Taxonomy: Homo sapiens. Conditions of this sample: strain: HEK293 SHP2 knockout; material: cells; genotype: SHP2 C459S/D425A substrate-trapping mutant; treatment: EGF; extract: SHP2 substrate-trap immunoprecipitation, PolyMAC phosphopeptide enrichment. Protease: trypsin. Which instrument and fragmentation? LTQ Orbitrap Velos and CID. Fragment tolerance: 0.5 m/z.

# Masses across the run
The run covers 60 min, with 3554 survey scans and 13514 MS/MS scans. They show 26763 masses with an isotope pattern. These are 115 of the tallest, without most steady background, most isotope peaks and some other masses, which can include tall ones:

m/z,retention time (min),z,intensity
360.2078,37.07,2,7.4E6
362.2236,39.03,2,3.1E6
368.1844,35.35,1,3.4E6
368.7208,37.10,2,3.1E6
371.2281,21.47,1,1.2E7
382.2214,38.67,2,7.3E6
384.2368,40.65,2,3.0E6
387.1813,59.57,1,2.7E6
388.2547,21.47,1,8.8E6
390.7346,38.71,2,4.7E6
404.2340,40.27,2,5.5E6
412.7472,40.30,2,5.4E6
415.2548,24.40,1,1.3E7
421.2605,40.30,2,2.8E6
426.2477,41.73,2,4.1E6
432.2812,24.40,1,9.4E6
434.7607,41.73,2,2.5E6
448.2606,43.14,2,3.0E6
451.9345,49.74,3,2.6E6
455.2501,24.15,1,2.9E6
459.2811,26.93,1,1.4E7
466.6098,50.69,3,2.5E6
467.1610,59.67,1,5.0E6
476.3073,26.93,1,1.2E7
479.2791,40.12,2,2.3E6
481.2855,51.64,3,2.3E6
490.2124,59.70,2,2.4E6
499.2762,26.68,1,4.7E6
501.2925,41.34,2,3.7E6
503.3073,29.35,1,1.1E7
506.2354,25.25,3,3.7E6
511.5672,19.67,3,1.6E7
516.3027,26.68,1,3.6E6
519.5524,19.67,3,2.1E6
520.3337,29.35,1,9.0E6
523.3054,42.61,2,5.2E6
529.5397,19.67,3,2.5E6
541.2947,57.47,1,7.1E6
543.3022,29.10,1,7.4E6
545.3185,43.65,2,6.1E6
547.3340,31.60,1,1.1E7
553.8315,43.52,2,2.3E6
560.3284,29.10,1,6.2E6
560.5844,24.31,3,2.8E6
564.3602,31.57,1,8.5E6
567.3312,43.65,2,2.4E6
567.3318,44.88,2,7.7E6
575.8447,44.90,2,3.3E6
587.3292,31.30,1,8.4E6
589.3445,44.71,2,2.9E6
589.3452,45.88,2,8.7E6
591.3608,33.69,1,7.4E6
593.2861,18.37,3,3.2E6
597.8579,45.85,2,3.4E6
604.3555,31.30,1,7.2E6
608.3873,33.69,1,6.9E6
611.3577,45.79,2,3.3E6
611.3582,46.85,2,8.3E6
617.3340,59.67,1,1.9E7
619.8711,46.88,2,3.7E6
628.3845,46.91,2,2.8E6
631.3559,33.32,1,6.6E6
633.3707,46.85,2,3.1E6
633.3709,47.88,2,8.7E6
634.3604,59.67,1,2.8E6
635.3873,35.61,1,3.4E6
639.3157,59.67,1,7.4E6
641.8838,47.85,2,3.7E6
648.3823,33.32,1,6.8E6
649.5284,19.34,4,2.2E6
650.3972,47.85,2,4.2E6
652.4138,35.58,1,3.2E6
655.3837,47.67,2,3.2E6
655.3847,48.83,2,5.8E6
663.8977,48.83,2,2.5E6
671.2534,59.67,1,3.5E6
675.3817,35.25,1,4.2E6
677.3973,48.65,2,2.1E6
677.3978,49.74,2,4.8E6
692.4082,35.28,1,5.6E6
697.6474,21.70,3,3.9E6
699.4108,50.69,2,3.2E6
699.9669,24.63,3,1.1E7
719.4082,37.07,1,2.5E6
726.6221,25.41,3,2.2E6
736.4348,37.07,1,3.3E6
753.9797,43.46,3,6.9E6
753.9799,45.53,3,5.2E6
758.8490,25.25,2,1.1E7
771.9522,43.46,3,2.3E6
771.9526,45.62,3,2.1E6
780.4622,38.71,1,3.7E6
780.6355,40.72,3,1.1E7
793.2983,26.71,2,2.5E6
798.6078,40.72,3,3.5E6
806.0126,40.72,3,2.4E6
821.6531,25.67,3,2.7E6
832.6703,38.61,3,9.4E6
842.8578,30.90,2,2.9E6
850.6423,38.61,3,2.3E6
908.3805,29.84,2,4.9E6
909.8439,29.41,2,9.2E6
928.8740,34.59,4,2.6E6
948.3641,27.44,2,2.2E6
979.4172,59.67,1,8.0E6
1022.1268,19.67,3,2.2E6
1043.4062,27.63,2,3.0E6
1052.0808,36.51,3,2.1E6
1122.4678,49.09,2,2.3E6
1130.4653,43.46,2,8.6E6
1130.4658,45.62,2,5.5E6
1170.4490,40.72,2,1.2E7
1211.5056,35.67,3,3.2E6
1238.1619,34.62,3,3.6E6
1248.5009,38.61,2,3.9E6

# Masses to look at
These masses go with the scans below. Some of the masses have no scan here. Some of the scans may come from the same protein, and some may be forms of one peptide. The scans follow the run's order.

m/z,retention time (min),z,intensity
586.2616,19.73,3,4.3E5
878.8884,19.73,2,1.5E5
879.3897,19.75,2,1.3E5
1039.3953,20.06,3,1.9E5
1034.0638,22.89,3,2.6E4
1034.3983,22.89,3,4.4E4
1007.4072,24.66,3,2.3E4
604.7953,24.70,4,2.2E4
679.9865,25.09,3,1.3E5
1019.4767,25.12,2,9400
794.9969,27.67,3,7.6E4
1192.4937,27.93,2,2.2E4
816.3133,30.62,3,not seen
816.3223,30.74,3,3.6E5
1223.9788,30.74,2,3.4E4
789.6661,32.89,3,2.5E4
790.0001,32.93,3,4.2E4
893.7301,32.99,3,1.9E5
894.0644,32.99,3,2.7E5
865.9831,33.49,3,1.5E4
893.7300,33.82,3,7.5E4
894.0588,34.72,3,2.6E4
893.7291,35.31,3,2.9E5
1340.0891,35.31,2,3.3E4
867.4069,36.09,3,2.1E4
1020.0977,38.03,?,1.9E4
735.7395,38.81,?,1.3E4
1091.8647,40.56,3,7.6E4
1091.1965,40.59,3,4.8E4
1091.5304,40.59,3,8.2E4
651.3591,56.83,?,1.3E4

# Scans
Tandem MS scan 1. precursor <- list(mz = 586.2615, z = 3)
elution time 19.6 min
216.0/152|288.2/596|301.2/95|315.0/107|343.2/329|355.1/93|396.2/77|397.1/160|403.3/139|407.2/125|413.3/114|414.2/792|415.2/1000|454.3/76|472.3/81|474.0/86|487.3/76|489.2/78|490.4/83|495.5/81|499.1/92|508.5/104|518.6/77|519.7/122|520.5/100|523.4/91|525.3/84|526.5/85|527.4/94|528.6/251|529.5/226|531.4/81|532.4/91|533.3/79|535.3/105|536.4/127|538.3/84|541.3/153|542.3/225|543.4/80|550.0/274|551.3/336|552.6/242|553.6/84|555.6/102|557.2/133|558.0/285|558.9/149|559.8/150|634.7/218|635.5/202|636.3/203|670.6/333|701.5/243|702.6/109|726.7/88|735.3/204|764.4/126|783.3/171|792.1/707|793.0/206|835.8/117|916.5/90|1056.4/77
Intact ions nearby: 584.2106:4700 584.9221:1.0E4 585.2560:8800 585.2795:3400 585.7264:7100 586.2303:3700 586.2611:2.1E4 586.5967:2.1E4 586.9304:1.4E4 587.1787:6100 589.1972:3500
Assigned peaks: 288.2 -> y(2) | 403.3 -> y(3) | 531.4 -> y(4) | 701.5 -> y(6) | 415.2 -> y(7)^2 | 916.5 -> y(8) | 527.4 -> y(9)^2 | 634.7 -> y(11)^2 | 670.6 -> y(12)^2 | 835.8 -> y(14)^2 | 489.2 -> b(4) | 1056.4 -> b(9) | 735.3 -> b(13)^2 | 792.1 -> y(13)^2 or b(14)^2 | 702.6 -> y(6)+i
Possible peptides:
- SSY[+79.9663]ASQHSQLGQDLR [probable, 95%]

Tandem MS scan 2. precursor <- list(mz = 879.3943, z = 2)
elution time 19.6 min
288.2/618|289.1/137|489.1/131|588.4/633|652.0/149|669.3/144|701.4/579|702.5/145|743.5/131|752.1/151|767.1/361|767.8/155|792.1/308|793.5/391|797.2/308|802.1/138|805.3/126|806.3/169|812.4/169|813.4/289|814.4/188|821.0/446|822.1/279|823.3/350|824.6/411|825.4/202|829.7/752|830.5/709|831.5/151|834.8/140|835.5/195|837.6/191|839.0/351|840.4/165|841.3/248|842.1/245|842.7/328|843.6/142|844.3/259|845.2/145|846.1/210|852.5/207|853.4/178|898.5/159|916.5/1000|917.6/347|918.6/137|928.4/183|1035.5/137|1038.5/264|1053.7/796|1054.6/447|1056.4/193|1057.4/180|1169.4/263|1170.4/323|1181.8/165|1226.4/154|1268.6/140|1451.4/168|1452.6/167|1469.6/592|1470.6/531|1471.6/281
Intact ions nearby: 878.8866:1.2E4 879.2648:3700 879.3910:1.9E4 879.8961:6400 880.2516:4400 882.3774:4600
Assigned peaks: 288.2 -> y(2) | 588.4 -> y(5) | 701.4 -> y(6) | 916.5 -> y(8) | 1053.7 -> y(9) | 1268.6 -> y(11) | 835.5 -> y(14)^2 | 489.1 -> b(4) | 841.3 -> b(7) | 928.4 -> b(8) | 1056.4 -> b(9) | 1169.4 -> b(10) | 1226.4 -> b(11) | 1469.6 -> b(13) | 812.4 -> y(7)-NH3 | 898.5 -> y(8)-H2O | 1035.5 -> y(9)-H2O | 823.3 -> b(7)-H2O | 1038.5 -> b(9)-H2O | 813.4 -> a(7) | 792.1 -> y(13)^2 or b(14)^2 | 702.5 -> y(6)+i | 917.6 -> y(8)+i | 1054.6 -> y(9)+i | 1470.6 -> b(13)+i
Possible peptides:
- SSY[+79.9663]ASQHSQLGQDLR isolated at M+1 [confident, 98%]

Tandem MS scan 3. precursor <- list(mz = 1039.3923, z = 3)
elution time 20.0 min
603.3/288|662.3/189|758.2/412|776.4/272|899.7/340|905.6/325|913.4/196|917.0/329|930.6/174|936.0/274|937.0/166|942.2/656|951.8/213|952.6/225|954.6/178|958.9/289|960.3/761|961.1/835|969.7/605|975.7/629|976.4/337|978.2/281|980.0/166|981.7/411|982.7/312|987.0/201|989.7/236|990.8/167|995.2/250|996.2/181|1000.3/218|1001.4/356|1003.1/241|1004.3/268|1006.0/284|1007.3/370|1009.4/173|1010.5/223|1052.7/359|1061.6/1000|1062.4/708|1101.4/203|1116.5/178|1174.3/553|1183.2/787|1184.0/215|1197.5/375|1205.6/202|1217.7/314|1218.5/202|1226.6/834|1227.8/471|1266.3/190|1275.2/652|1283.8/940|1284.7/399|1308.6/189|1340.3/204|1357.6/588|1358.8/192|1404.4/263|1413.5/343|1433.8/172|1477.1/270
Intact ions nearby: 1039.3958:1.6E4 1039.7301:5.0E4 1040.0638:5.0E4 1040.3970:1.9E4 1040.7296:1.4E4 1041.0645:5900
Assigned peaks: 662.3 -> y(6) | 776.4 -> y(7) | 913.4 -> y(8) | 917.0 -> y(16)^2 | 960.3 -> y(17)^2 | 1061.6 -> y(19)^2 | 1183.2 -> y(20)^2 | 1226.6 -> y(21)^2 | 1283.8 -> y(22)^2 | 981.7 -> y(25)^3 | 1197.5 -> b(10)
Possible peptides:
- SSTQM[+15.9949]NSY[+79.9663]SDSGY[+79.9663]QEAGSFHNSQNVSK [likely, 75%]

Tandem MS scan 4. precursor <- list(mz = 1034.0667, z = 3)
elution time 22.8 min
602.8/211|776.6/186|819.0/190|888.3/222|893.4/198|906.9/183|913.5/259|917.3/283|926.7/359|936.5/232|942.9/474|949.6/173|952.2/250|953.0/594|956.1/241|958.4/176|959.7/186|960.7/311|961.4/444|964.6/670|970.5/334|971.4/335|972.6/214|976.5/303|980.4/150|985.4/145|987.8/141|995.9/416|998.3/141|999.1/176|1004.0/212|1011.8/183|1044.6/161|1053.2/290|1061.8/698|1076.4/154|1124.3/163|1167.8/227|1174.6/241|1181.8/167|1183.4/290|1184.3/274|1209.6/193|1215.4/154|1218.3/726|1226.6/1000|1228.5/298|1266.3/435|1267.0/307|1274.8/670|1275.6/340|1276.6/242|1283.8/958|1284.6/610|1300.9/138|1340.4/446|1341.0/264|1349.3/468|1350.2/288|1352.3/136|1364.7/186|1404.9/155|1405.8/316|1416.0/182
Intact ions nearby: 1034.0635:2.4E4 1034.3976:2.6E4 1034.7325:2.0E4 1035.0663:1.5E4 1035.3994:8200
Assigned peaks: 776.6 -> y(7) | 602.8 -> y(11)^2 | 888.3 -> y(15)^2 | 917.3 -> y(16)^2 | 960.7 -> y(17)^2 | 1061.8 -> y(19)^2 | 1183.4 -> y(20)^2 | 1226.6 -> y(21)^2 | 1283.8 -> y(22)^2 | 1349.3 -> y(23)^2 | 913.5 -> y(8) or b(15)^2
Possible peptides:
- SSTQMNSY[+79.9663]SDSGY[+79.9663]QEAGSFHNSQNVSK [probable, 90%]

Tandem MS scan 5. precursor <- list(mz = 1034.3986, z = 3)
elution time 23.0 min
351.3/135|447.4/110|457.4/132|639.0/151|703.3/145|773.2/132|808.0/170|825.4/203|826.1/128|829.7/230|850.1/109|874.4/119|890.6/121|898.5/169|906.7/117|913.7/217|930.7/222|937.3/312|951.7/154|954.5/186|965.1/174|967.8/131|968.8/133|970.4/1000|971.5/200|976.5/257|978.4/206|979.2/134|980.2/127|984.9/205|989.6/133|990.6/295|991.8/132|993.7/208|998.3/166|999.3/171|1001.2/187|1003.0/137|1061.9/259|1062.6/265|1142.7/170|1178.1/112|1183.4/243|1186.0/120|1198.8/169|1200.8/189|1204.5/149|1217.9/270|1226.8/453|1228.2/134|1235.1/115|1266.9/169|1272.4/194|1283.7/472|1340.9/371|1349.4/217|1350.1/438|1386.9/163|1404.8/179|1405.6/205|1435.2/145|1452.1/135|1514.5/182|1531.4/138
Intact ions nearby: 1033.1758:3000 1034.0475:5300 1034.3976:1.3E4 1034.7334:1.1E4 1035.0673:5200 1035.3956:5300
Assigned peaks: 447.4 -> y(4) | 639.0 -> y(12)^2 | 978.4 -> y(18)^2 | 1226.8 -> y(21)^2 | 1283.7 -> y(22)^2 | 1405.6 -> b(12) | 913.7 -> b(15)^2 | 1178.1 -> y(21)-H3PO4^2 | 1340.9 -> y(23)-H2O^2 | 1061.9 -> y(9) or y(19)^2
Possible peptides:
- SSTQMNSY[+79.9663]S[+79.9663]DSGYQEAGSFHN[+0.9840]SQNVSK [unlikely, 35%]
- SSTQMNSY[+79.9663]S[+79.9663]DSGYQ[+0.9840]EAGSFHNSQNVSK [unlikely, 15%]
- SSTQMNSY[+79.9663]S[+79.9663]DSGYQEAGSFHNSQ[+0.9840]NVSK [unlikely, 10%]
- SSTQMNSY[+79.9663]S[+79.9663]DSGYQEAGSFHNSQN[+0.9840]VSK [unlikely, 5%]

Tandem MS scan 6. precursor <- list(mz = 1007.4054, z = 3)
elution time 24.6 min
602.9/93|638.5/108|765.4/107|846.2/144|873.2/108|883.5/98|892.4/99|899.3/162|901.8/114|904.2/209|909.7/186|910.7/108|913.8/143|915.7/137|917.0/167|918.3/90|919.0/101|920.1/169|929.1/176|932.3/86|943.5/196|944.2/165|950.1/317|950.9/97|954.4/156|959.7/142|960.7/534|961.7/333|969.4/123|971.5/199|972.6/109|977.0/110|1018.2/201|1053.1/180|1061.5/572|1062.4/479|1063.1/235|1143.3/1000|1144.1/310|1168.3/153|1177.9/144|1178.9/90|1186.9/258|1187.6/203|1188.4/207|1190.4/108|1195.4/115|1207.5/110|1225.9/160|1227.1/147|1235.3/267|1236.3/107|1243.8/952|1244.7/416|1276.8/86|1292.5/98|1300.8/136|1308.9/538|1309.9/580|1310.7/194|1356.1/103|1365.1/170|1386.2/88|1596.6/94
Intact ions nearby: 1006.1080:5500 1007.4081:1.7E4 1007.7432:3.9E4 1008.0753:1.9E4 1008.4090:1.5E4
Relative to scan 4, the neutral mass is about 79.98 Da lighter. Recurring here: that scan's y(11)^2, y(16)^2, y(17)^2 and y(19)^2. Shifted by that mass, divided by the ion's charge: scan 4's y(20)^2 to 1143.3, y(21)^2 to 1186.9, y(22)^2 to 1243.8, y(23)^2 to 1308.9.
Assigned peaks: 602.9 -> y(11)^2 | 638.5 -> y(12)^2 | 917.0 -> y(16)^2 | 960.7 -> y(17)^2 | 1018.2 -> y(18)^2 | 1061.5 -> y(19)^2 | 1143.3 -> y(20)^2 | 1186.9 -> y(21)^2 | 1243.8 -> y(22)^2 | 1308.9 -> y(23)^2 | 899.3 -> b(8) | 1188.4 -> b(11) | 1187.6 -> y(11)-NH3 | 969.4 -> b(9)-NH3 | 873.2 -> b(15)^2 or y(23)^3
Possible peptides:
- SSTQMNSYSDSGY[+79.9663]QEAGSFHNSQNVSK [probable, 90%]

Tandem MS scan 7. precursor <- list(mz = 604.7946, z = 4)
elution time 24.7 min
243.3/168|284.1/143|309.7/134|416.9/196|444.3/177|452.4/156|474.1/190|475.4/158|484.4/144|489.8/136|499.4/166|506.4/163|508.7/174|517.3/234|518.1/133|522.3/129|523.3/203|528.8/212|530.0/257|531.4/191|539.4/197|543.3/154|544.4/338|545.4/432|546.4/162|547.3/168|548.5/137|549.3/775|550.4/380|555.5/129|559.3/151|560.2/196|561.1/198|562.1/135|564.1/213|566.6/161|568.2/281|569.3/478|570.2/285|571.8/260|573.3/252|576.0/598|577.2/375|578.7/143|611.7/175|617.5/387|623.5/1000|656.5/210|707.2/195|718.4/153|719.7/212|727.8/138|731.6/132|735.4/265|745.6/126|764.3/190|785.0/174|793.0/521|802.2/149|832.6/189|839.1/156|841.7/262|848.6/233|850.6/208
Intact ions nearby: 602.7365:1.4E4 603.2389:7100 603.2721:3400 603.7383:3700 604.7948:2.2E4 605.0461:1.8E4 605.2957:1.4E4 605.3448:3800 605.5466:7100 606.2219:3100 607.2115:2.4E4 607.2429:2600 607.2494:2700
Assigned peaks: 475.4 -> y(4) | 707.2 -> y(12)^2 | 735.4 -> y(13)^2 | 793.0 -> y(14)^2 | 850.6 -> y(15)^2 | 623.5 -> y(17)^3 | 549.3 -> b(5) | 416.9 -> b(8)^2 | 544.4 -> b(11)-H2O^2 | 656.5 -> y(11)^2 or y(18)^3 | 550.4 -> b(5)+i
Possible peptides:
- LQHAVPADDGTTRS[+79.9663]PSIDSIQK [possible, 50%]
- LQHAVPADDGTTRSPS[+79.9663]IDSIQK [unlikely, 15%]
- LQHAVPADDGTTRSPSIDS[+79.9663]IQK [unlikely, 10%]
- LQHAVPADDGTT[+79.9663]RSPSIDSIQK [unlikely, 5%]
These differ only in where the modification sits.

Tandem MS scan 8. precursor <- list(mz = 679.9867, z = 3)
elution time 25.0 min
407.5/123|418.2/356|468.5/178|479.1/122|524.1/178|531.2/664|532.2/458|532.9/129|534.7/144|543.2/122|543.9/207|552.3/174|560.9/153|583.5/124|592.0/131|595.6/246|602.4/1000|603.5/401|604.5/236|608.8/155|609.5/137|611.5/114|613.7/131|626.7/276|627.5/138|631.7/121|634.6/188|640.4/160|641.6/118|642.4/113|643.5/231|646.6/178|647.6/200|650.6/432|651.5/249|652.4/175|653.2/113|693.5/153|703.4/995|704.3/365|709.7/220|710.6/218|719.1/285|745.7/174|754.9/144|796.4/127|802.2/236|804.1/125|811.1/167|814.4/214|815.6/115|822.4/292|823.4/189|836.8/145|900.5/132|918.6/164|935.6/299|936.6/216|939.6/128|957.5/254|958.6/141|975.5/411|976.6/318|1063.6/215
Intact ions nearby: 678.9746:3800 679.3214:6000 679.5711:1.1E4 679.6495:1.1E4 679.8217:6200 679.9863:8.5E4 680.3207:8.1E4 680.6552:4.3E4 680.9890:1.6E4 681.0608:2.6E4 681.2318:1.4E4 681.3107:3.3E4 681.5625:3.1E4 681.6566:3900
Assigned peaks: 418.2 -> y(2) | 531.2 -> y(3) | 602.4 -> y(4) | 703.4 -> y(5) | 975.5 -> y(8) | 608.8 -> y(10)^2 | 693.5 -> b(7) | 822.4 -> b(8) | 935.6 -> b(9) | 468.5 -> b(9)^2 | 1063.6 -> b(10) | 560.9 -> b(11)^2 | 719.1 -> b(14)^2 | 811.1 -> b(16)^2 | 814.4 -> y(6)-NH3 | 802.2 -> y(14)^2 or b(16)-H2O^2 | 603.5 -> y(4)+i | 704.3 -> y(5)+i | 815.6 -> y(6)-NH3+i | 823.4 -> b(8)+i | 936.6 -> b(9)+i | 976.6 -> y(8)+i
Possible peptides:
- SPNHGTVELQGSQTALY[+79.9663]R [confident, 99%]

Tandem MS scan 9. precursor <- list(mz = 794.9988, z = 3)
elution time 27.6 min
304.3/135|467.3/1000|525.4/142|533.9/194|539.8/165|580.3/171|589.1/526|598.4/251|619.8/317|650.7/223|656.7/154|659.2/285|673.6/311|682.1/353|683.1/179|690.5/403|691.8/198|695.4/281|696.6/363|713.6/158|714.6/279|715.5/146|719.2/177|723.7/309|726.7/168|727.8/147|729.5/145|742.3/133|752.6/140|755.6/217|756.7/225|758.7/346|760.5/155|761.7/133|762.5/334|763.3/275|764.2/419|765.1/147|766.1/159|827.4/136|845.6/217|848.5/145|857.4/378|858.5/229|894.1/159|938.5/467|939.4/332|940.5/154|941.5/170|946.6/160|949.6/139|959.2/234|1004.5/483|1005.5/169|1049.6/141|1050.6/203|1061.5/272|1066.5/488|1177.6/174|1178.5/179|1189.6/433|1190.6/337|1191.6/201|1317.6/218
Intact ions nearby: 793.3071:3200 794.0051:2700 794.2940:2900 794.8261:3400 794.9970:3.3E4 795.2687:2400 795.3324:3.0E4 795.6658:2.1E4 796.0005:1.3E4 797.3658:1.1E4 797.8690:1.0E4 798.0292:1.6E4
Assigned peaks: 304.3 -> y(2) | 467.3 -> y(3) | 580.3 -> y(4) | 695.4 -> y(5) | 938.5 -> y(6) | 1066.5 -> y(7) | 533.9 -> y(7)^2 | 690.5 -> y(10)^2 | 764.2 -> y(11)^2 | 729.5 -> b(6) | 857.4 -> b(7) | 1004.5 -> b(8) | 1061.5 -> b(9) | 1189.6 -> b(10) | 1317.6 -> b(11) | 659.2 -> b(11)^2 | 723.7 -> b(12)^2 | 959.2 -> b(15)^2 | 714.6 -> b(12)-H2O^2 | 858.5 -> b(7)+i | 939.4 -> y(6)+i | 1005.5 -> b(8)+i | 1190.6 -> b(10)+i
Possible peptides:
- TVHDM[+15.9949]EQFGQQQY[+79.9663]DIYER [confident, 99%]

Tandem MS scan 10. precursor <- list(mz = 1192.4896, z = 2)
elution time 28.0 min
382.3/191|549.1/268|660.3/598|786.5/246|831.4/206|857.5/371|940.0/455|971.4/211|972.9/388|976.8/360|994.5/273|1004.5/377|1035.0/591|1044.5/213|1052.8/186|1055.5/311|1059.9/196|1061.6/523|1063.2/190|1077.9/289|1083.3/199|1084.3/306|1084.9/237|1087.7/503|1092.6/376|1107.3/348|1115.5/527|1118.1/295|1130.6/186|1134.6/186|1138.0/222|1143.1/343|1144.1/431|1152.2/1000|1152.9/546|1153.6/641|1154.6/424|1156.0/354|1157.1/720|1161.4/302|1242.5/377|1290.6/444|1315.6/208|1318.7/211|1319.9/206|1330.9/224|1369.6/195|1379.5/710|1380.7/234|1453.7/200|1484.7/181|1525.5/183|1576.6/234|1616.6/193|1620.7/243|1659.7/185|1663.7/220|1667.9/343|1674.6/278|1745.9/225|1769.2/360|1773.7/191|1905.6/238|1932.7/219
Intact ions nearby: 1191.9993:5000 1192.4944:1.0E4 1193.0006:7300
Assigned peaks: 660.3 -> y(4) | 1092.6 -> y(16)^2 | 857.5 -> b(7) | 1004.5 -> b(8) | 1061.6 -> b(9) | 1318.7 -> b(11) | 1044.5 -> b(9)-NH3
Possible peptides:
- TVHDM[+15.9949]EQFGQQ[+0.9840]QYDIY[+79.9663]ER [unlikely, 15%]
- TVHDM[+15.9949]EQFGQQQYDIY[+79.9663]ER isolated at M+1 [unlikely, 15%]
- TVHDM[+15.9949]EQFGQ[+0.9840]QQYDIY[+79.9663]ER [unlikely, 5%]
Deamidation and a 13C precursor both add about 1 Da.

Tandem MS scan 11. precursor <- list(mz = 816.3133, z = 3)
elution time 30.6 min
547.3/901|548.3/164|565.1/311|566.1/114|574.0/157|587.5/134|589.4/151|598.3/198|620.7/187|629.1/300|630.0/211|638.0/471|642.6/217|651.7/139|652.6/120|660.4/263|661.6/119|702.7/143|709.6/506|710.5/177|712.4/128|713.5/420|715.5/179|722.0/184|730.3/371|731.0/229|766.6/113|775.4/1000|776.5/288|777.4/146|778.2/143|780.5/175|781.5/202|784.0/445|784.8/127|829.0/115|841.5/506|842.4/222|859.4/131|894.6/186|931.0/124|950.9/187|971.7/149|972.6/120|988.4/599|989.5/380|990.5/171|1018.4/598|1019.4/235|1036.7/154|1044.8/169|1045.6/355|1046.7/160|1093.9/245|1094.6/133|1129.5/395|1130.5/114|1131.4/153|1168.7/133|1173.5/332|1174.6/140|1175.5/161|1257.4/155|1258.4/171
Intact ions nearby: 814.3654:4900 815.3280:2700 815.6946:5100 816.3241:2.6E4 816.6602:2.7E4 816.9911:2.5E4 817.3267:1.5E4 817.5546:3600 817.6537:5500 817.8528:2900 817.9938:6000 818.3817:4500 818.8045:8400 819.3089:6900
Assigned peaks: 547.3 -> y(3) | 660.4 -> y(4) | 775.4 -> y(5) | 1018.4 -> y(6) | 574.0 -> y(7)^2 | 638.0 -> y(8)^2 | 730.3 -> y(10)^2 | 713.5 -> b(6) | 841.5 -> b(7) | 988.4 -> b(8) | 1045.6 -> b(9) | 587.5 -> b(10)^2 | 651.7 -> b(11)^2 | 715.5 -> b(12)^2 | 894.6 -> b(14)^2 | 950.9 -> b(15)^2 | 1173.5 -> y(17)^2 or b(10) | 548.3 -> y(3)+i | 661.6 -> y(4)+i | 776.5 -> y(5)+i | 842.4 -> b(7)+i | 989.5 -> b(8)+i | 1019.4 -> y(6)+i | 1046.7 -> b(9)+i
Possible peptides:
- TVHDMEQFGQQQY[+79.9663]DIY[+79.9663]ER [probable, 90%]

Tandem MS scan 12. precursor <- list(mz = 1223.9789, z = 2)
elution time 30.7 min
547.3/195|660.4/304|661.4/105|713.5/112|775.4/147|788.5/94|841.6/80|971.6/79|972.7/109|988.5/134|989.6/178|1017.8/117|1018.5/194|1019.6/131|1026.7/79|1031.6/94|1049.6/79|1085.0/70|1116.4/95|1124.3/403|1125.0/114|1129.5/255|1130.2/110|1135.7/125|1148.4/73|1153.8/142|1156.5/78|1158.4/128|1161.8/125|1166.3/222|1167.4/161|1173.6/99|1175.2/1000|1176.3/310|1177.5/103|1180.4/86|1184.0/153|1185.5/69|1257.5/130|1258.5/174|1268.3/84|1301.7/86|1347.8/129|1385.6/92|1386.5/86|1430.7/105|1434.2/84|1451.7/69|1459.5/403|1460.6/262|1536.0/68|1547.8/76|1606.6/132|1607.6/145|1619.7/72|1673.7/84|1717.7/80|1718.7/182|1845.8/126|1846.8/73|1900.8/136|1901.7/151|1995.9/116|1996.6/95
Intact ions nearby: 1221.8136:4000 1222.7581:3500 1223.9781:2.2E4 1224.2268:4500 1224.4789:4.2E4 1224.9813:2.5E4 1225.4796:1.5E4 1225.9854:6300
Same neutral mass as scan 11, in a different charge state and at about the same time. The peaks in common include scan 11's b(6), b(8), y(3), y(4), y(5) and y(6).
Assigned peaks: 547.3 -> y(3) | 660.4 -> y(4) | 775.4 -> y(5) | 1018.5 -> y(6) | 1459.5 -> y(10) | 1606.6 -> y(11) | 1124.3 -> y(16)^2 | 713.5 -> b(6) | 988.5 -> b(8) | 1301.7 -> b(11) | 1900.8 -> b(15) | 1129.5 -> y(7)-NH3 | 1257.5 -> y(8)-NH3 | 1385.6 -> y(9)-NH3 | 1717.7 -> y(12)-NH3 | 1845.8 -> y(13)-H2O | 971.6 -> b(8)-NH3 | 1156.5 -> b(10)-NH3 | 1173.6 -> b(10) or y(17)^2 | 661.4 -> y(4)+i | 1019.6 -> y(6)+i | 1386.5 -> y(9)-NH3+i | 1460.6 -> y(10)+i | 1607.6 -> y(11)+i | 1901.7 -> b(15)+i
Possible peptides:
- TVHDMEQFGQQQY[+79.9663]DIY[+79.9663]ER [confident, 99%]

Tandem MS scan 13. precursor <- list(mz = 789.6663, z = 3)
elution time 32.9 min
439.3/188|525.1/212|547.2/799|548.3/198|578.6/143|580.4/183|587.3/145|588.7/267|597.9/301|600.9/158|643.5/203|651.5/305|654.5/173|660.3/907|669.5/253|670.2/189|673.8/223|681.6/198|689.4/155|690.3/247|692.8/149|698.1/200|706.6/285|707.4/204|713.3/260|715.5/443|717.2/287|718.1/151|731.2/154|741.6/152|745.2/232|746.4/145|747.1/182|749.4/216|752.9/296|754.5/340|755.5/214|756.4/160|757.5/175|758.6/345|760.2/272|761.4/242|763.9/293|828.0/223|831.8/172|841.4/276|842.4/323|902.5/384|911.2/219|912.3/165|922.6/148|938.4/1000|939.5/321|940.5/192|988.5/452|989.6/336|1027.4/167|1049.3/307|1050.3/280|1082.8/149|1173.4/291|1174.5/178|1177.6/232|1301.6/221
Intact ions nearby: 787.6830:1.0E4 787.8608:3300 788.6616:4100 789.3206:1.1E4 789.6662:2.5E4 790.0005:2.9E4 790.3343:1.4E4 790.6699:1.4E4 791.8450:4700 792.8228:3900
Against scan 11, the neutral mass is about 79.94 Da lighter. Shared peaks include scan 11's b(6), b(7), b(8), b(10)^2, b(11)^2, b(12)^2, y(3) and y(4). Shifted by that mass, divided by the ion's charge: that scan's b(15)^2 to 911.2, y(6) to 938.4, y(8)^2 to 597.9, y(10)^2 to 690.3.
Assigned peaks: 547.2 -> y(3) | 660.3 -> y(4) | 938.4 -> y(6) | 597.9 -> y(8)^2 | 690.3 -> y(10)^2 | 763.9 -> y(11)^2 | 828.0 -> y(12)^2 | 713.3 -> b(6) | 841.4 -> b(7) | 988.5 -> b(8) | 1173.4 -> b(10) | 587.3 -> b(10)^2 | 1301.6 -> b(11) | 651.5 -> b(11)^2 | 715.5 -> b(12)^2 | 911.2 -> b(15)^2 | 1027.4 -> b(9)-H2O | 548.3 -> y(3)+i | 939.5 -> y(6)+i | 989.6 -> b(8)+i | 1174.5 -> b(10)+i
Possible peptides:
- TVHDMEQFGQQQYDIY[+79.9663]ER [probable, 85%]

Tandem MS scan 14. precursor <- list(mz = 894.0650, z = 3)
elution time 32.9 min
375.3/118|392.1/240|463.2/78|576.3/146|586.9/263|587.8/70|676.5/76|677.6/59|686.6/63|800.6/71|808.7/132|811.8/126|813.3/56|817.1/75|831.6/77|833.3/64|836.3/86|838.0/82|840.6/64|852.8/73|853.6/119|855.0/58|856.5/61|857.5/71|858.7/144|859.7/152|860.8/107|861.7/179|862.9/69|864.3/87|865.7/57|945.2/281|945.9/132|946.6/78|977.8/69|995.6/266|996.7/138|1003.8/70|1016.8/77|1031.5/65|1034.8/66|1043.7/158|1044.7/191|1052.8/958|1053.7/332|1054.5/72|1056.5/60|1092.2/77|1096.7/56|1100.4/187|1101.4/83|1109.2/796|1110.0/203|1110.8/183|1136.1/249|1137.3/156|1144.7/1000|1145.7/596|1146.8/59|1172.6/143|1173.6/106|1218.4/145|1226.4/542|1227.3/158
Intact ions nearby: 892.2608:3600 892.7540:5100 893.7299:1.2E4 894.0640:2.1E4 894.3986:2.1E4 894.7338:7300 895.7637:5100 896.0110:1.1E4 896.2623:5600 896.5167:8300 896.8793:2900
Assigned peaks: 676.5 -> y(5) | 1172.6 -> y(8) | 586.9 -> y(8)^2 | 808.7 -> y(11)^2 | 858.7 -> y(12)^2 | 945.2 -> y(14)^2 | 995.6 -> y(15)^2 | 1052.8 -> y(16)^2 | 1109.2 -> y(17)^2 | 1144.7 -> y(18)^2 | 1226.4 -> y(19)^2 | 392.1 -> b(3) | 463.2 -> b(4) | 576.3 -> b(5) | 1043.7 -> y(16)-H2O^2 | 1173.6 -> y(8)+i
Possible peptides:
- NNYALNTTATY[+79.9663]AEPY[+79.9663]RPIQYR isolated at M+1 [probable, 85%]
- NNYALNTTATY[+79.9663]AEPYRPIQY[+79.9663]R isolated at M+1 [unlikely, 10%]
These differ only in where the modification sits.

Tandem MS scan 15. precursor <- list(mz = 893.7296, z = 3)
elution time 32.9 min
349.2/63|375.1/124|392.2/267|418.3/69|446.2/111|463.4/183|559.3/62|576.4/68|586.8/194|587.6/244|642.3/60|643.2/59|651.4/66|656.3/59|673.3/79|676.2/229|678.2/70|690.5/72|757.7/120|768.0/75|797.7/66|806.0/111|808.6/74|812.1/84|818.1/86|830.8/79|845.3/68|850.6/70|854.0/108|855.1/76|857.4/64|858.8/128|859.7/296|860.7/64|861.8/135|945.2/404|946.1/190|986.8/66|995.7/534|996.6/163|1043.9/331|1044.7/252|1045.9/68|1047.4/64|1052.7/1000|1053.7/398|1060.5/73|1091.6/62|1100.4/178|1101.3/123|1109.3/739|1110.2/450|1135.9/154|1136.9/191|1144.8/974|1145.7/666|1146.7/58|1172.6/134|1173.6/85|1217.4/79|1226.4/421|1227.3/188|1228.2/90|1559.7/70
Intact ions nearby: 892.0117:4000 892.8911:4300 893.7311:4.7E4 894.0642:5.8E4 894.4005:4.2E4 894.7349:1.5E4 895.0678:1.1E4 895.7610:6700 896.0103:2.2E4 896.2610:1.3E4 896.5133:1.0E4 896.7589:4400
Assigned peaks: 676.2 -> y(5) | 1172.6 -> y(8) | 586.8 -> y(8)^2 | 651.4 -> y(9)^2 | 808.6 -> y(11)^2 | 858.8 -> y(12)^2 | 945.2 -> y(14)^2 | 995.7 -> y(15)^2 | 1052.7 -> y(16)^2 | 1109.3 -> y(17)^2 | 1144.8 -> y(18)^2 | 1226.4 -> y(19)^2 | 818.1 -> y(19)^3 | 392.2 -> b(3) | 463.4 -> b(4) | 576.4 -> b(5) | 690.5 -> b(6) | 375.1 -> b(3)-NH3 | 446.2 -> b(4)-NH3 | 559.3 -> b(5)-NH3 | 673.3 -> b(6)-NH3 | 1047.4 -> b(10)-NH3 | 1100.4 -> y(17)-H2O^2 or y(17)-NH3^2 | 1173.6 -> y(8)+i
Possible peptides:
- NNYALNTTATY[+79.9663]AEPY[+79.9663]RPIQYR [likely, 70%]
- NNYALNTTATY[+79.9663]AEPYRPIQY[+79.9663]R [unlikely, 30%]
These differ only in where the modification sits.

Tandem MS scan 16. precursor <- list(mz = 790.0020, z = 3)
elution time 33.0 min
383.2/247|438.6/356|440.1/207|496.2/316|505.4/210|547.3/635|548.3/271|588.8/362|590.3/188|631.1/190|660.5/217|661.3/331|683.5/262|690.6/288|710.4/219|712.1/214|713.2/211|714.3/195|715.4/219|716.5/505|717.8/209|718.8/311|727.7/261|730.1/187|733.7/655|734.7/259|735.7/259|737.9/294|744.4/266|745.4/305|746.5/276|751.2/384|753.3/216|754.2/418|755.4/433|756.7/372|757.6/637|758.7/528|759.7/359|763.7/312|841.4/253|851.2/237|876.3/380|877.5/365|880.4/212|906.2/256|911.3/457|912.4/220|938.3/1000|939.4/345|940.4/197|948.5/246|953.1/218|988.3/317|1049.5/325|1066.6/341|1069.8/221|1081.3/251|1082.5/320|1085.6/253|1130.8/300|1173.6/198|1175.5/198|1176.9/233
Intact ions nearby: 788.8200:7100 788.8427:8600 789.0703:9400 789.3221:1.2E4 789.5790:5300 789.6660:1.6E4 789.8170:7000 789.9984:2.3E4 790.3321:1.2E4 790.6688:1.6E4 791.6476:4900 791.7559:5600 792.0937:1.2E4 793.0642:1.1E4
Assigned peaks: 547.3 -> y(3) | 660.5 -> y(4) | 938.3 -> y(6) | 1066.6 -> y(7) | 690.6 -> y(10)^2 | 763.7 -> y(11)^2 | 841.4 -> b(7) | 988.3 -> b(8) | 1173.6 -> b(10) | 715.4 -> b(12)^2 | 911.3 -> b(15)^2 | 548.3 -> y(3)+i | 939.4 -> y(6)+i
Possible peptides:
- TVHDMEQFGQQQYDIY[+79.9663]ER isolated at M+1 [probable, 95%]

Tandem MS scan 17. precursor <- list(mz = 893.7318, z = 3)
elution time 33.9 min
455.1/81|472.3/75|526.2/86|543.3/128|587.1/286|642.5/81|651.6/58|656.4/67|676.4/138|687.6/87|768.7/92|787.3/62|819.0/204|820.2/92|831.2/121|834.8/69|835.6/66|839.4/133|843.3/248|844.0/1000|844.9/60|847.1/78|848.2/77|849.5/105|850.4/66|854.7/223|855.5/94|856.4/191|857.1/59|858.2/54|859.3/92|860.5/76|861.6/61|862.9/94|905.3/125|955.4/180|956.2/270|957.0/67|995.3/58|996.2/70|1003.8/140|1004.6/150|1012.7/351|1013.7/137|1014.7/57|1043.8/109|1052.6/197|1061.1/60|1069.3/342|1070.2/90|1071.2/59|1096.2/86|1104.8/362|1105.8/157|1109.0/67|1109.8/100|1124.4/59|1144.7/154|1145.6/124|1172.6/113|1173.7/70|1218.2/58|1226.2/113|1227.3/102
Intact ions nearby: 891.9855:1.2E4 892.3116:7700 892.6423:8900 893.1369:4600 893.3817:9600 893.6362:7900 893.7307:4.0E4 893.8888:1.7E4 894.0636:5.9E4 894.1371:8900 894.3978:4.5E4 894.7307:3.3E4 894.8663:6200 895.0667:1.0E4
Assigned peaks: 676.4 -> y(5) | 1172.6 -> y(8) | 587.1 -> y(8)^2 | 768.7 -> y(11)^2 | 819.0 -> y(12)^2 | 854.7 -> y(13)^2 | 905.3 -> y(14)^2 | 1012.7 -> y(16)^2 | 1069.3 -> y(17)^2 | 1104.8 -> y(18)^2 | 1226.2 -> y(19)^2 | 472.3 -> b(3) | 543.3 -> b(4) | 656.4 -> b(5) | 455.1 -> b(3)-NH3 | 526.2 -> b(4)-NH3 | 955.4 -> b(8)-NH3 or y(15)^2 | 1173.7 -> y(8)+i
Possible peptides:
- NNY[+79.9663]ALNTTATYAEPY[+79.9663]RPIQYR [probable, 85%]
- NNY[+79.9663]ALNTTATYAEPYRPIQY[+79.9663]R [unlikely, 10%]
- NNY[+79.9663]ALNTTATY[+79.9663]AEPYRPIQYR [unlikely, 5%]
These differ only in where the modification sits.

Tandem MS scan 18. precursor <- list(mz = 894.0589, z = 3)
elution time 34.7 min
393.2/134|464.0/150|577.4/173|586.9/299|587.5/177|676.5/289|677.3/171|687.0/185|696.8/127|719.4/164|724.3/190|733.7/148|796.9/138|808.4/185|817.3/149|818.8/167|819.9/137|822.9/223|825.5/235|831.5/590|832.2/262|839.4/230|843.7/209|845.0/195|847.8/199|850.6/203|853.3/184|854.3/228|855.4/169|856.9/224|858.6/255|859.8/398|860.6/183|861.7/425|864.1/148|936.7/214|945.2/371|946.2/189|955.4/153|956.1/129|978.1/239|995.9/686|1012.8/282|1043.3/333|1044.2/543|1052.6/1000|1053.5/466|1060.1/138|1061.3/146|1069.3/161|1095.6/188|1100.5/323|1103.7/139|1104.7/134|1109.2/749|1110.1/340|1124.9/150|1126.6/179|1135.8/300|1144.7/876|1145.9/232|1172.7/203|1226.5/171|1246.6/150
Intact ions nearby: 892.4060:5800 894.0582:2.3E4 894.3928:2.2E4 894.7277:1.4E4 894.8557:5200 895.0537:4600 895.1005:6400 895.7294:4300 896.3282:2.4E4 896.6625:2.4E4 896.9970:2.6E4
Assigned peaks: 676.5 -> y(5) | 1172.7 -> y(8) | 586.9 -> y(8)^2 | 687.0 -> y(10)^2 | 808.4 -> y(11)^2 | 945.2 -> y(14)^2 | 995.9 -> y(15)^2 | 1052.6 -> y(16)^2 | 1109.2 -> y(17)^2 | 1144.7 -> y(18)^2 | 1226.5 -> y(19)^2
Possible peptides:
- NNYALNTTATY[+79.9663]AEPY[+79.9663]RPIQYR isolated at M+1 [possible, 40%]
- NN[+0.9840]YALNTTAT[+79.9663]YAEPY[+79.9663]RPIQYR [unlikely, 20%]
- N[+0.9840]NYALNTTAT[+79.9663]YAEPY[+79.9663]RPIQYR [unlikely, 15%]
- NNYALNTTATY[+79.9663]AEPYRPIQY[+79.9663]R isolated at M+1 [unlikely, 5%]

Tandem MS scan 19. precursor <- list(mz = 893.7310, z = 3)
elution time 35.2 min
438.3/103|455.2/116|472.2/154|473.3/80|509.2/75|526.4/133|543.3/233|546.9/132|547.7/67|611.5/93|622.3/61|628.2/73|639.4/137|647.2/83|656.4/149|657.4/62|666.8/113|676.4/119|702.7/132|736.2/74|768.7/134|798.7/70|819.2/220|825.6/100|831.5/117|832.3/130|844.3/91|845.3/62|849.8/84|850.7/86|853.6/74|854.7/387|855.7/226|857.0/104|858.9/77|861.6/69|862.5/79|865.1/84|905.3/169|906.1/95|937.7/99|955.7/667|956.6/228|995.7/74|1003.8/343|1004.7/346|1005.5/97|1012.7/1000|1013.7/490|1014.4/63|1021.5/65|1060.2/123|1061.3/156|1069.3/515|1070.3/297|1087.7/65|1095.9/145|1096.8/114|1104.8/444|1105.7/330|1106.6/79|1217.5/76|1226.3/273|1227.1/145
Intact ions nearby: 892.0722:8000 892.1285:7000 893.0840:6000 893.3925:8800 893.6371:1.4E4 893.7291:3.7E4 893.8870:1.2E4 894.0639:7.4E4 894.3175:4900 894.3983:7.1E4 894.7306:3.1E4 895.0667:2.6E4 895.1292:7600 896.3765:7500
Same precursor as scan 17. A modification may sit on another residue here, which would move the fragments between the two sites. Recurring here: that scan's y(11)^2, y(12)^2, y(13)^2, y(14)^2, y(16)^2, y(17)^2, y(18)^2 and y(19)^2.
Assigned peaks: 676.4 -> y(5) | 995.7 -> y(7) | 611.5 -> y(9)^2 | 647.2 -> y(10)^2 | 768.7 -> y(11)^2 | 819.2 -> y(12)^2 | 854.7 -> y(13)^2 | 905.3 -> y(14)^2 | 955.7 -> y(15)^2 | 1012.7 -> y(16)^2 | 1069.3 -> y(17)^2 | 1104.8 -> y(18)^2 | 1226.3 -> y(19)^2 | 472.2 -> b(3) | 543.3 -> b(4) | 656.4 -> b(5) | 1003.8 -> y(16)-H2O^2 | 455.2 -> b(3)-NH3 | 639.4 -> b(5)-NH3 | 853.6 -> b(7)-H2O | 657.4 -> b(5)+i
Possible peptides:
- NNY[+79.9663]ALNTTATY[+79.9663]AEPYRPIQYR [confident, 98%]

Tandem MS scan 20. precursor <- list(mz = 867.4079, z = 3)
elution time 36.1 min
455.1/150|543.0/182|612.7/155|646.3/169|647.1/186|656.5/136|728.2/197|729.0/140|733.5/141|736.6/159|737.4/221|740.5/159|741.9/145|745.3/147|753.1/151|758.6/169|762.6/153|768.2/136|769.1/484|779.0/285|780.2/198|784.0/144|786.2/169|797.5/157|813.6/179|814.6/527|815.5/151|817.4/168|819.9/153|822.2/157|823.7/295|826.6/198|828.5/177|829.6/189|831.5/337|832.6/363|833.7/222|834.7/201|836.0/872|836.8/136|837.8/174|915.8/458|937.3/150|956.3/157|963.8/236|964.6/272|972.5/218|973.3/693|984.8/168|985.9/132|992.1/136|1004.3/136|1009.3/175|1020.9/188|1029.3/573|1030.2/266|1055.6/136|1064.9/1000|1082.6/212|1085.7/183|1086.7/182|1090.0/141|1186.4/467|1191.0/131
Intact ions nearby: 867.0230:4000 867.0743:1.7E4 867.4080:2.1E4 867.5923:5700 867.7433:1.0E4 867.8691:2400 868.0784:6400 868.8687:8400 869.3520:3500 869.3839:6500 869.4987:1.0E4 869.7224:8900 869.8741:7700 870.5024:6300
Assigned peaks: 832.6 -> y(6) | 647.1 -> y(10)^2 | 779.0 -> y(12)^2 | 814.6 -> y(13)^2 | 915.8 -> y(15)^2 | 1029.3 -> y(17)^2 | 1064.9 -> y(18)^2 | 1186.4 -> y(19)^2 | 455.1 -> b(3)-NH3 | 972.5 -> b(8) or y(16)^2 | 833.7 -> y(6)+i
Possible peptides:
- NNY[+79.9663]ALNTTATYAEPYRPIQYR isolated at M+1 [possible, 40%]
- NNY[+79.9663]ALNTTATYAEPYRPIQ[+0.9840]YR [unlikely, 20%]
- NN[+0.9840]Y[+79.9663]ALNTTATYAEPYRPIQYR [unlikely, 15%]
- NNY[+79.9663]ALN[+0.9840]TTATYAEPYRPIQYR [unlikely, 15%]
Deamidation and a 13C precursor both add about 1 Da.

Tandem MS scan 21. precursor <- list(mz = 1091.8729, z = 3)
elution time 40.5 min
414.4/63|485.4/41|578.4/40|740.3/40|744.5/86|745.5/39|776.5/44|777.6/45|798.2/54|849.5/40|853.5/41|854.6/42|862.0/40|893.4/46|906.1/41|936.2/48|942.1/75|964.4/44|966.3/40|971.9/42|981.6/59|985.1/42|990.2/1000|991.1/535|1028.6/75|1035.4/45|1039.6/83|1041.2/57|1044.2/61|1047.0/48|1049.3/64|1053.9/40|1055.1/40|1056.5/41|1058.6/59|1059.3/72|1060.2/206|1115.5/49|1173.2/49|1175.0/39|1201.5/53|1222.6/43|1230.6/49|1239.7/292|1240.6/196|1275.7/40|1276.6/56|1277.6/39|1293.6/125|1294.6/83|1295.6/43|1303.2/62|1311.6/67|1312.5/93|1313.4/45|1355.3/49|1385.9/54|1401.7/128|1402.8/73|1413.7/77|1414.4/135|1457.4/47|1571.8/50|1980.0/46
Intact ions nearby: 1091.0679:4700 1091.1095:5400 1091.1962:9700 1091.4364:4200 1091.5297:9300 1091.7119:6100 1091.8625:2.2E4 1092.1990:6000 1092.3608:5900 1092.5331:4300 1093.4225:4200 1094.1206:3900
Assigned peaks: 414.4 -> y(4) | 1401.7 -> y(13) | 990.2 -> y(18)^2 | 1239.7 -> y(23)^2 | 1311.6 -> y(25)^2 | 1413.7 -> y(27)^2 | 1457.4 -> y(28)^2 | 1293.6 -> b(14) | 936.2 -> b(19)^2 | 485.4 -> b(6)-H2O | 776.5 -> b(9)-H2O | 1275.7 -> b(14)-H2O | 1294.6 -> b(14)+i | 1402.8 -> y(13)+i
Possible peptides:
- TSLGSGFGSPSVTDPRPLNPSAY[+79.9663]SSTTLPAAR isolated at M+2 [unlikely, 30%]
- TSLGSGFGSPSVTDPRPLNPSAYSS[+79.9663]TTLPAAR isolated at M+2 [unlikely, 25%]
- TSLGSGFGSPSVTDPRPLNPSAYS[+79.9663]STTLPAAR isolated at M+2 [unlikely, 15%]
- TSLGSGFGSPSVTDPRPLNPSAYSSTT[+79.9663]LPAAR isolated at M+2 [unlikely, 10%]
These differ only in where the modification sits.

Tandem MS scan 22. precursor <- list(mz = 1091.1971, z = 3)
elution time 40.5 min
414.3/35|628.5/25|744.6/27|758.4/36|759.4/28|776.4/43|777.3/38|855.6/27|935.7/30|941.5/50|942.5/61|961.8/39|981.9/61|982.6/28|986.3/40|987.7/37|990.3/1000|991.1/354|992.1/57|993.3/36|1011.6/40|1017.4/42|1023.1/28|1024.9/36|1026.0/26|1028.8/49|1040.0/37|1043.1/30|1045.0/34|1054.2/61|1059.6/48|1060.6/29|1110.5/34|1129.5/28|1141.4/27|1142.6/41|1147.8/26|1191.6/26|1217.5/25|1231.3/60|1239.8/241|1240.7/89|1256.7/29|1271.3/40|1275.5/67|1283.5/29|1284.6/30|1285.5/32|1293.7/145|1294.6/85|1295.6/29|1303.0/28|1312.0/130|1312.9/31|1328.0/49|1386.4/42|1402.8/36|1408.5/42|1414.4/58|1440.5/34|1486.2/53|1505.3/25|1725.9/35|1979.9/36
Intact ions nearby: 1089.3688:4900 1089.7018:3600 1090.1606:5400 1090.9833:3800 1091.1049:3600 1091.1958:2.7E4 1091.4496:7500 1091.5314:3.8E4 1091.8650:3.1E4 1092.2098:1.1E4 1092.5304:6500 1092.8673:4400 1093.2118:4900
Assigned peaks: 414.3 -> y(4) | 628.5 -> y(6) | 1217.5 -> y(11) | 758.4 -> y(14)^2 | 1725.9 -> y(16) | 941.5 -> y(17)^2 | 990.3 -> y(18)^2 | 1147.8 -> y(21)^2 | 1239.8 -> y(23)^2 | 1312.0 -> y(25)^2 | 1293.7 -> b(14) | 1129.5 -> y(10)-NH3 | 776.4 -> b(9)-H2O | 1275.5 -> b(14)-H2O | 1294.6 -> b(14)+i
Possible peptides:
- TSLGSGFGSPSVTDPRPLNPSAY[+79.9663]SSTTLPAAR [likely, 75%]
- TSLGSGFGSPSVTDPRPLNPSAYS[+79.9663]STTLPAAR [unlikely, 5%]
- TSLGSGFGSPSVTDPRPLNPSAYSS[+79.9663]TTLPAAR [unlikely, 5%]
These differ only in where the modification sits.

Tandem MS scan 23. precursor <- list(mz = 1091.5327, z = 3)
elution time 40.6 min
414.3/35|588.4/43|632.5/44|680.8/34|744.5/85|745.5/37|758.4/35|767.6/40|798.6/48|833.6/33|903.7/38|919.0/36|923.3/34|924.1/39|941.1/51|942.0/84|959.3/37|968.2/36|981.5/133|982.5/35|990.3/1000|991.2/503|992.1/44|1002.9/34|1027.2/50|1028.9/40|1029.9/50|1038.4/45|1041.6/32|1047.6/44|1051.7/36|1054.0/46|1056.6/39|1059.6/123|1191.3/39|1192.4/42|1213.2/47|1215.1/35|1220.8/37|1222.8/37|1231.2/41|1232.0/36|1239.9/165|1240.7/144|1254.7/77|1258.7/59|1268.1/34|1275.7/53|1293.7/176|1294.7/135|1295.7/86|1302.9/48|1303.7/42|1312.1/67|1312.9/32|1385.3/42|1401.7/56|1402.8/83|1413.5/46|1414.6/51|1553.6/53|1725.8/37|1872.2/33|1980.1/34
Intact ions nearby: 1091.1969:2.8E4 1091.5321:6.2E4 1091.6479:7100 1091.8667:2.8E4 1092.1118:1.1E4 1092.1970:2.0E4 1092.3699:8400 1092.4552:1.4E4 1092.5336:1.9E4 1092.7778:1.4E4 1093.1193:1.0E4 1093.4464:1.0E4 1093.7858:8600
Assigned peaks: 414.3 -> y(4) | 1401.7 -> y(13) | 758.4 -> y(14)^2 | 1725.8 -> y(16) | 990.3 -> y(18)^2 | 1047.6 -> y(19)^2 | 1191.3 -> y(22)^2 | 1239.9 -> y(23)^2 | 1385.3 -> y(26)^2 | 1293.7 -> b(14) | 798.6 -> y(8)-H2O | 1059.6 -> b(12)-H2O | 1275.7 -> b(14)-H2O | 981.5 -> y(18)-NH3^2 or y(18)-H2O^2 | 1294.7 -> b(14)+i
Possible peptides:
- TSLGSGFGSPSVTDPRPLNPSAY[+79.9663]SSTTLPAAR isolated at M+1 [likely, 65%]
- TSLGSGFGSPSVTDPRPLNPSAYSS[+79.9663]TTLPAAR isolated at M+1 [unlikely, 5%]
- TSLGSGFGSPSVTDPRPLNPS[+79.9663]AYSSTTLPAAR isolated at M+1 [unlikely, 5%]
These differ only in where the modification sits.

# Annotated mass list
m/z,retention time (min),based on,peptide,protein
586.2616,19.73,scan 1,SSY[+79.9663]ASQHSQLGQDLR,PKP4
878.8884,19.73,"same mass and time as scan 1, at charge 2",SSY[+79.9663]ASQHSQLGQDLR,PKP4
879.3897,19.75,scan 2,SSY[+79.9663]ASQHSQLGQDLR isolated at M+1,PKP4
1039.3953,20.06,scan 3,SSTQM[+15.9949]NSY[+79.9663]SDSGY[+79.9663]QEAGSFHNSQNVSK (uncertain),"PKP4, if the peptide is right"
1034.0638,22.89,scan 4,SSTQMNSY[+79.9663]SDSGY[+79.9663]QEAGSFHNSQNVSK,PKP4
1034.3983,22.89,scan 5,SSTQMNSY[+79.9663]S[+79.9663]DSGYQEAGSFHN[+0.9840]SQNVSK (only a guess),"PKP4, if the peptide is right"
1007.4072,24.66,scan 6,SSTQMNSYSDSGY[+79.9663]QEAGSFHNSQNVSK,PKP4
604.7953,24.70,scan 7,LQHAVPADDGTTRS[+79.9663]PSIDSIQK (site uncertain),PKP4
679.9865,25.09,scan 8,SPNHGTVELQGSQTALY[+79.9663]R,PKP4
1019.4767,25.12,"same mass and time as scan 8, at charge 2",SPNHGTVELQGSQTALY[+79.9663]R,PKP4
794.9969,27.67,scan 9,TVHDM[+15.9949]EQFGQQQY[+79.9663]DIYER,PKP4
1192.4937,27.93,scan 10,TVHDM[+15.9949]EQFGQQ[+0.9840]QYDIY[+79.9663]ER (only a guess),"PKP4, if the peptide is right"
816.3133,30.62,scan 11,TVHDMEQFGQQQY[+79.9663]DIY[+79.9663]ER,PKP4
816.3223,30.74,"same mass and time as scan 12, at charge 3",TVHDMEQFGQQQY[+79.9663]DIY[+79.9663]ER,PKP4
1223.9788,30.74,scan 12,TVHDMEQFGQQQY[+79.9663]DIY[+79.9663]ER,PKP4
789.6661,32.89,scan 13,TVHDMEQFGQQQYDIY[+79.9663]ER,PKP4
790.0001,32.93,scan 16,TVHDMEQFGQQQYDIY[+79.9663]ER isolated at M+1,PKP4
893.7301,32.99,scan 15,NNYALNTTATY[+79.9663]AEPY[+79.9663]RPIQYR (site uncertain),PKP4
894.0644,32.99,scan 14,NNYALNTTATY[+79.9663]AEPY[+79.9663]RPIQYR isolated at M+1 (site uncertain),PKP4
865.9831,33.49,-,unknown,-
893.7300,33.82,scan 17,NNY[+79.9663]ALNTTATYAEPY[+79.9663]RPIQYR (site uncertain),PKP4
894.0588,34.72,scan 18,NNYALNTTATY[+79.9663]AEPY[+79.9663]RPIQYR isolated at M+1 (modification uncertain),PKP4
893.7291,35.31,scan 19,NNY[+79.9663]ALNTTATY[+79.9663]AEPYRPIQYR,PKP4
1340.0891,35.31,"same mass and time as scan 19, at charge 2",NNY[+79.9663]ALNTTATY[+79.9663]AEPYRPIQYR,PKP4
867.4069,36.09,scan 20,NNY[+79.9663]ALNTTATYAEPYRPIQYR isolated at M+1 (uncertain),PKP4
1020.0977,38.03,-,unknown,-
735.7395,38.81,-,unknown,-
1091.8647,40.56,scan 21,TSLGSGFGSPSVTDPRPLNPSAY[+79.9663]SSTTLPAAR isolated at M+2 (only a guess),"PKP4, if the peptide is right"
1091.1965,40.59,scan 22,TSLGSGFGSPSVTDPRPLNPSAY[+79.9663]SSTTLPAAR (site uncertain),PKP4
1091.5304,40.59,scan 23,TSLGSGFGSPSVTDPRPLNPSAY[+79.9663]SSTTLPAAR isolated at M+1 (uncertain),"PKP4, if the peptide is right"
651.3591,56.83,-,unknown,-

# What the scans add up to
- Scans 1, 2, 4, 6, 7, 8, 9, 11, 12, 13, 14, 15, 16, 17, 18, 19, 20 and 22: 7 peptides of Plakophilin-4 (PKP4, Q99569). These scans cover residues 145-171, 239-270, 357-374, 388-402, 427-444, 468-488 and 497-518 of its 1192 residues. Scans 3, 5, 10, 21 and 23 may belong here too.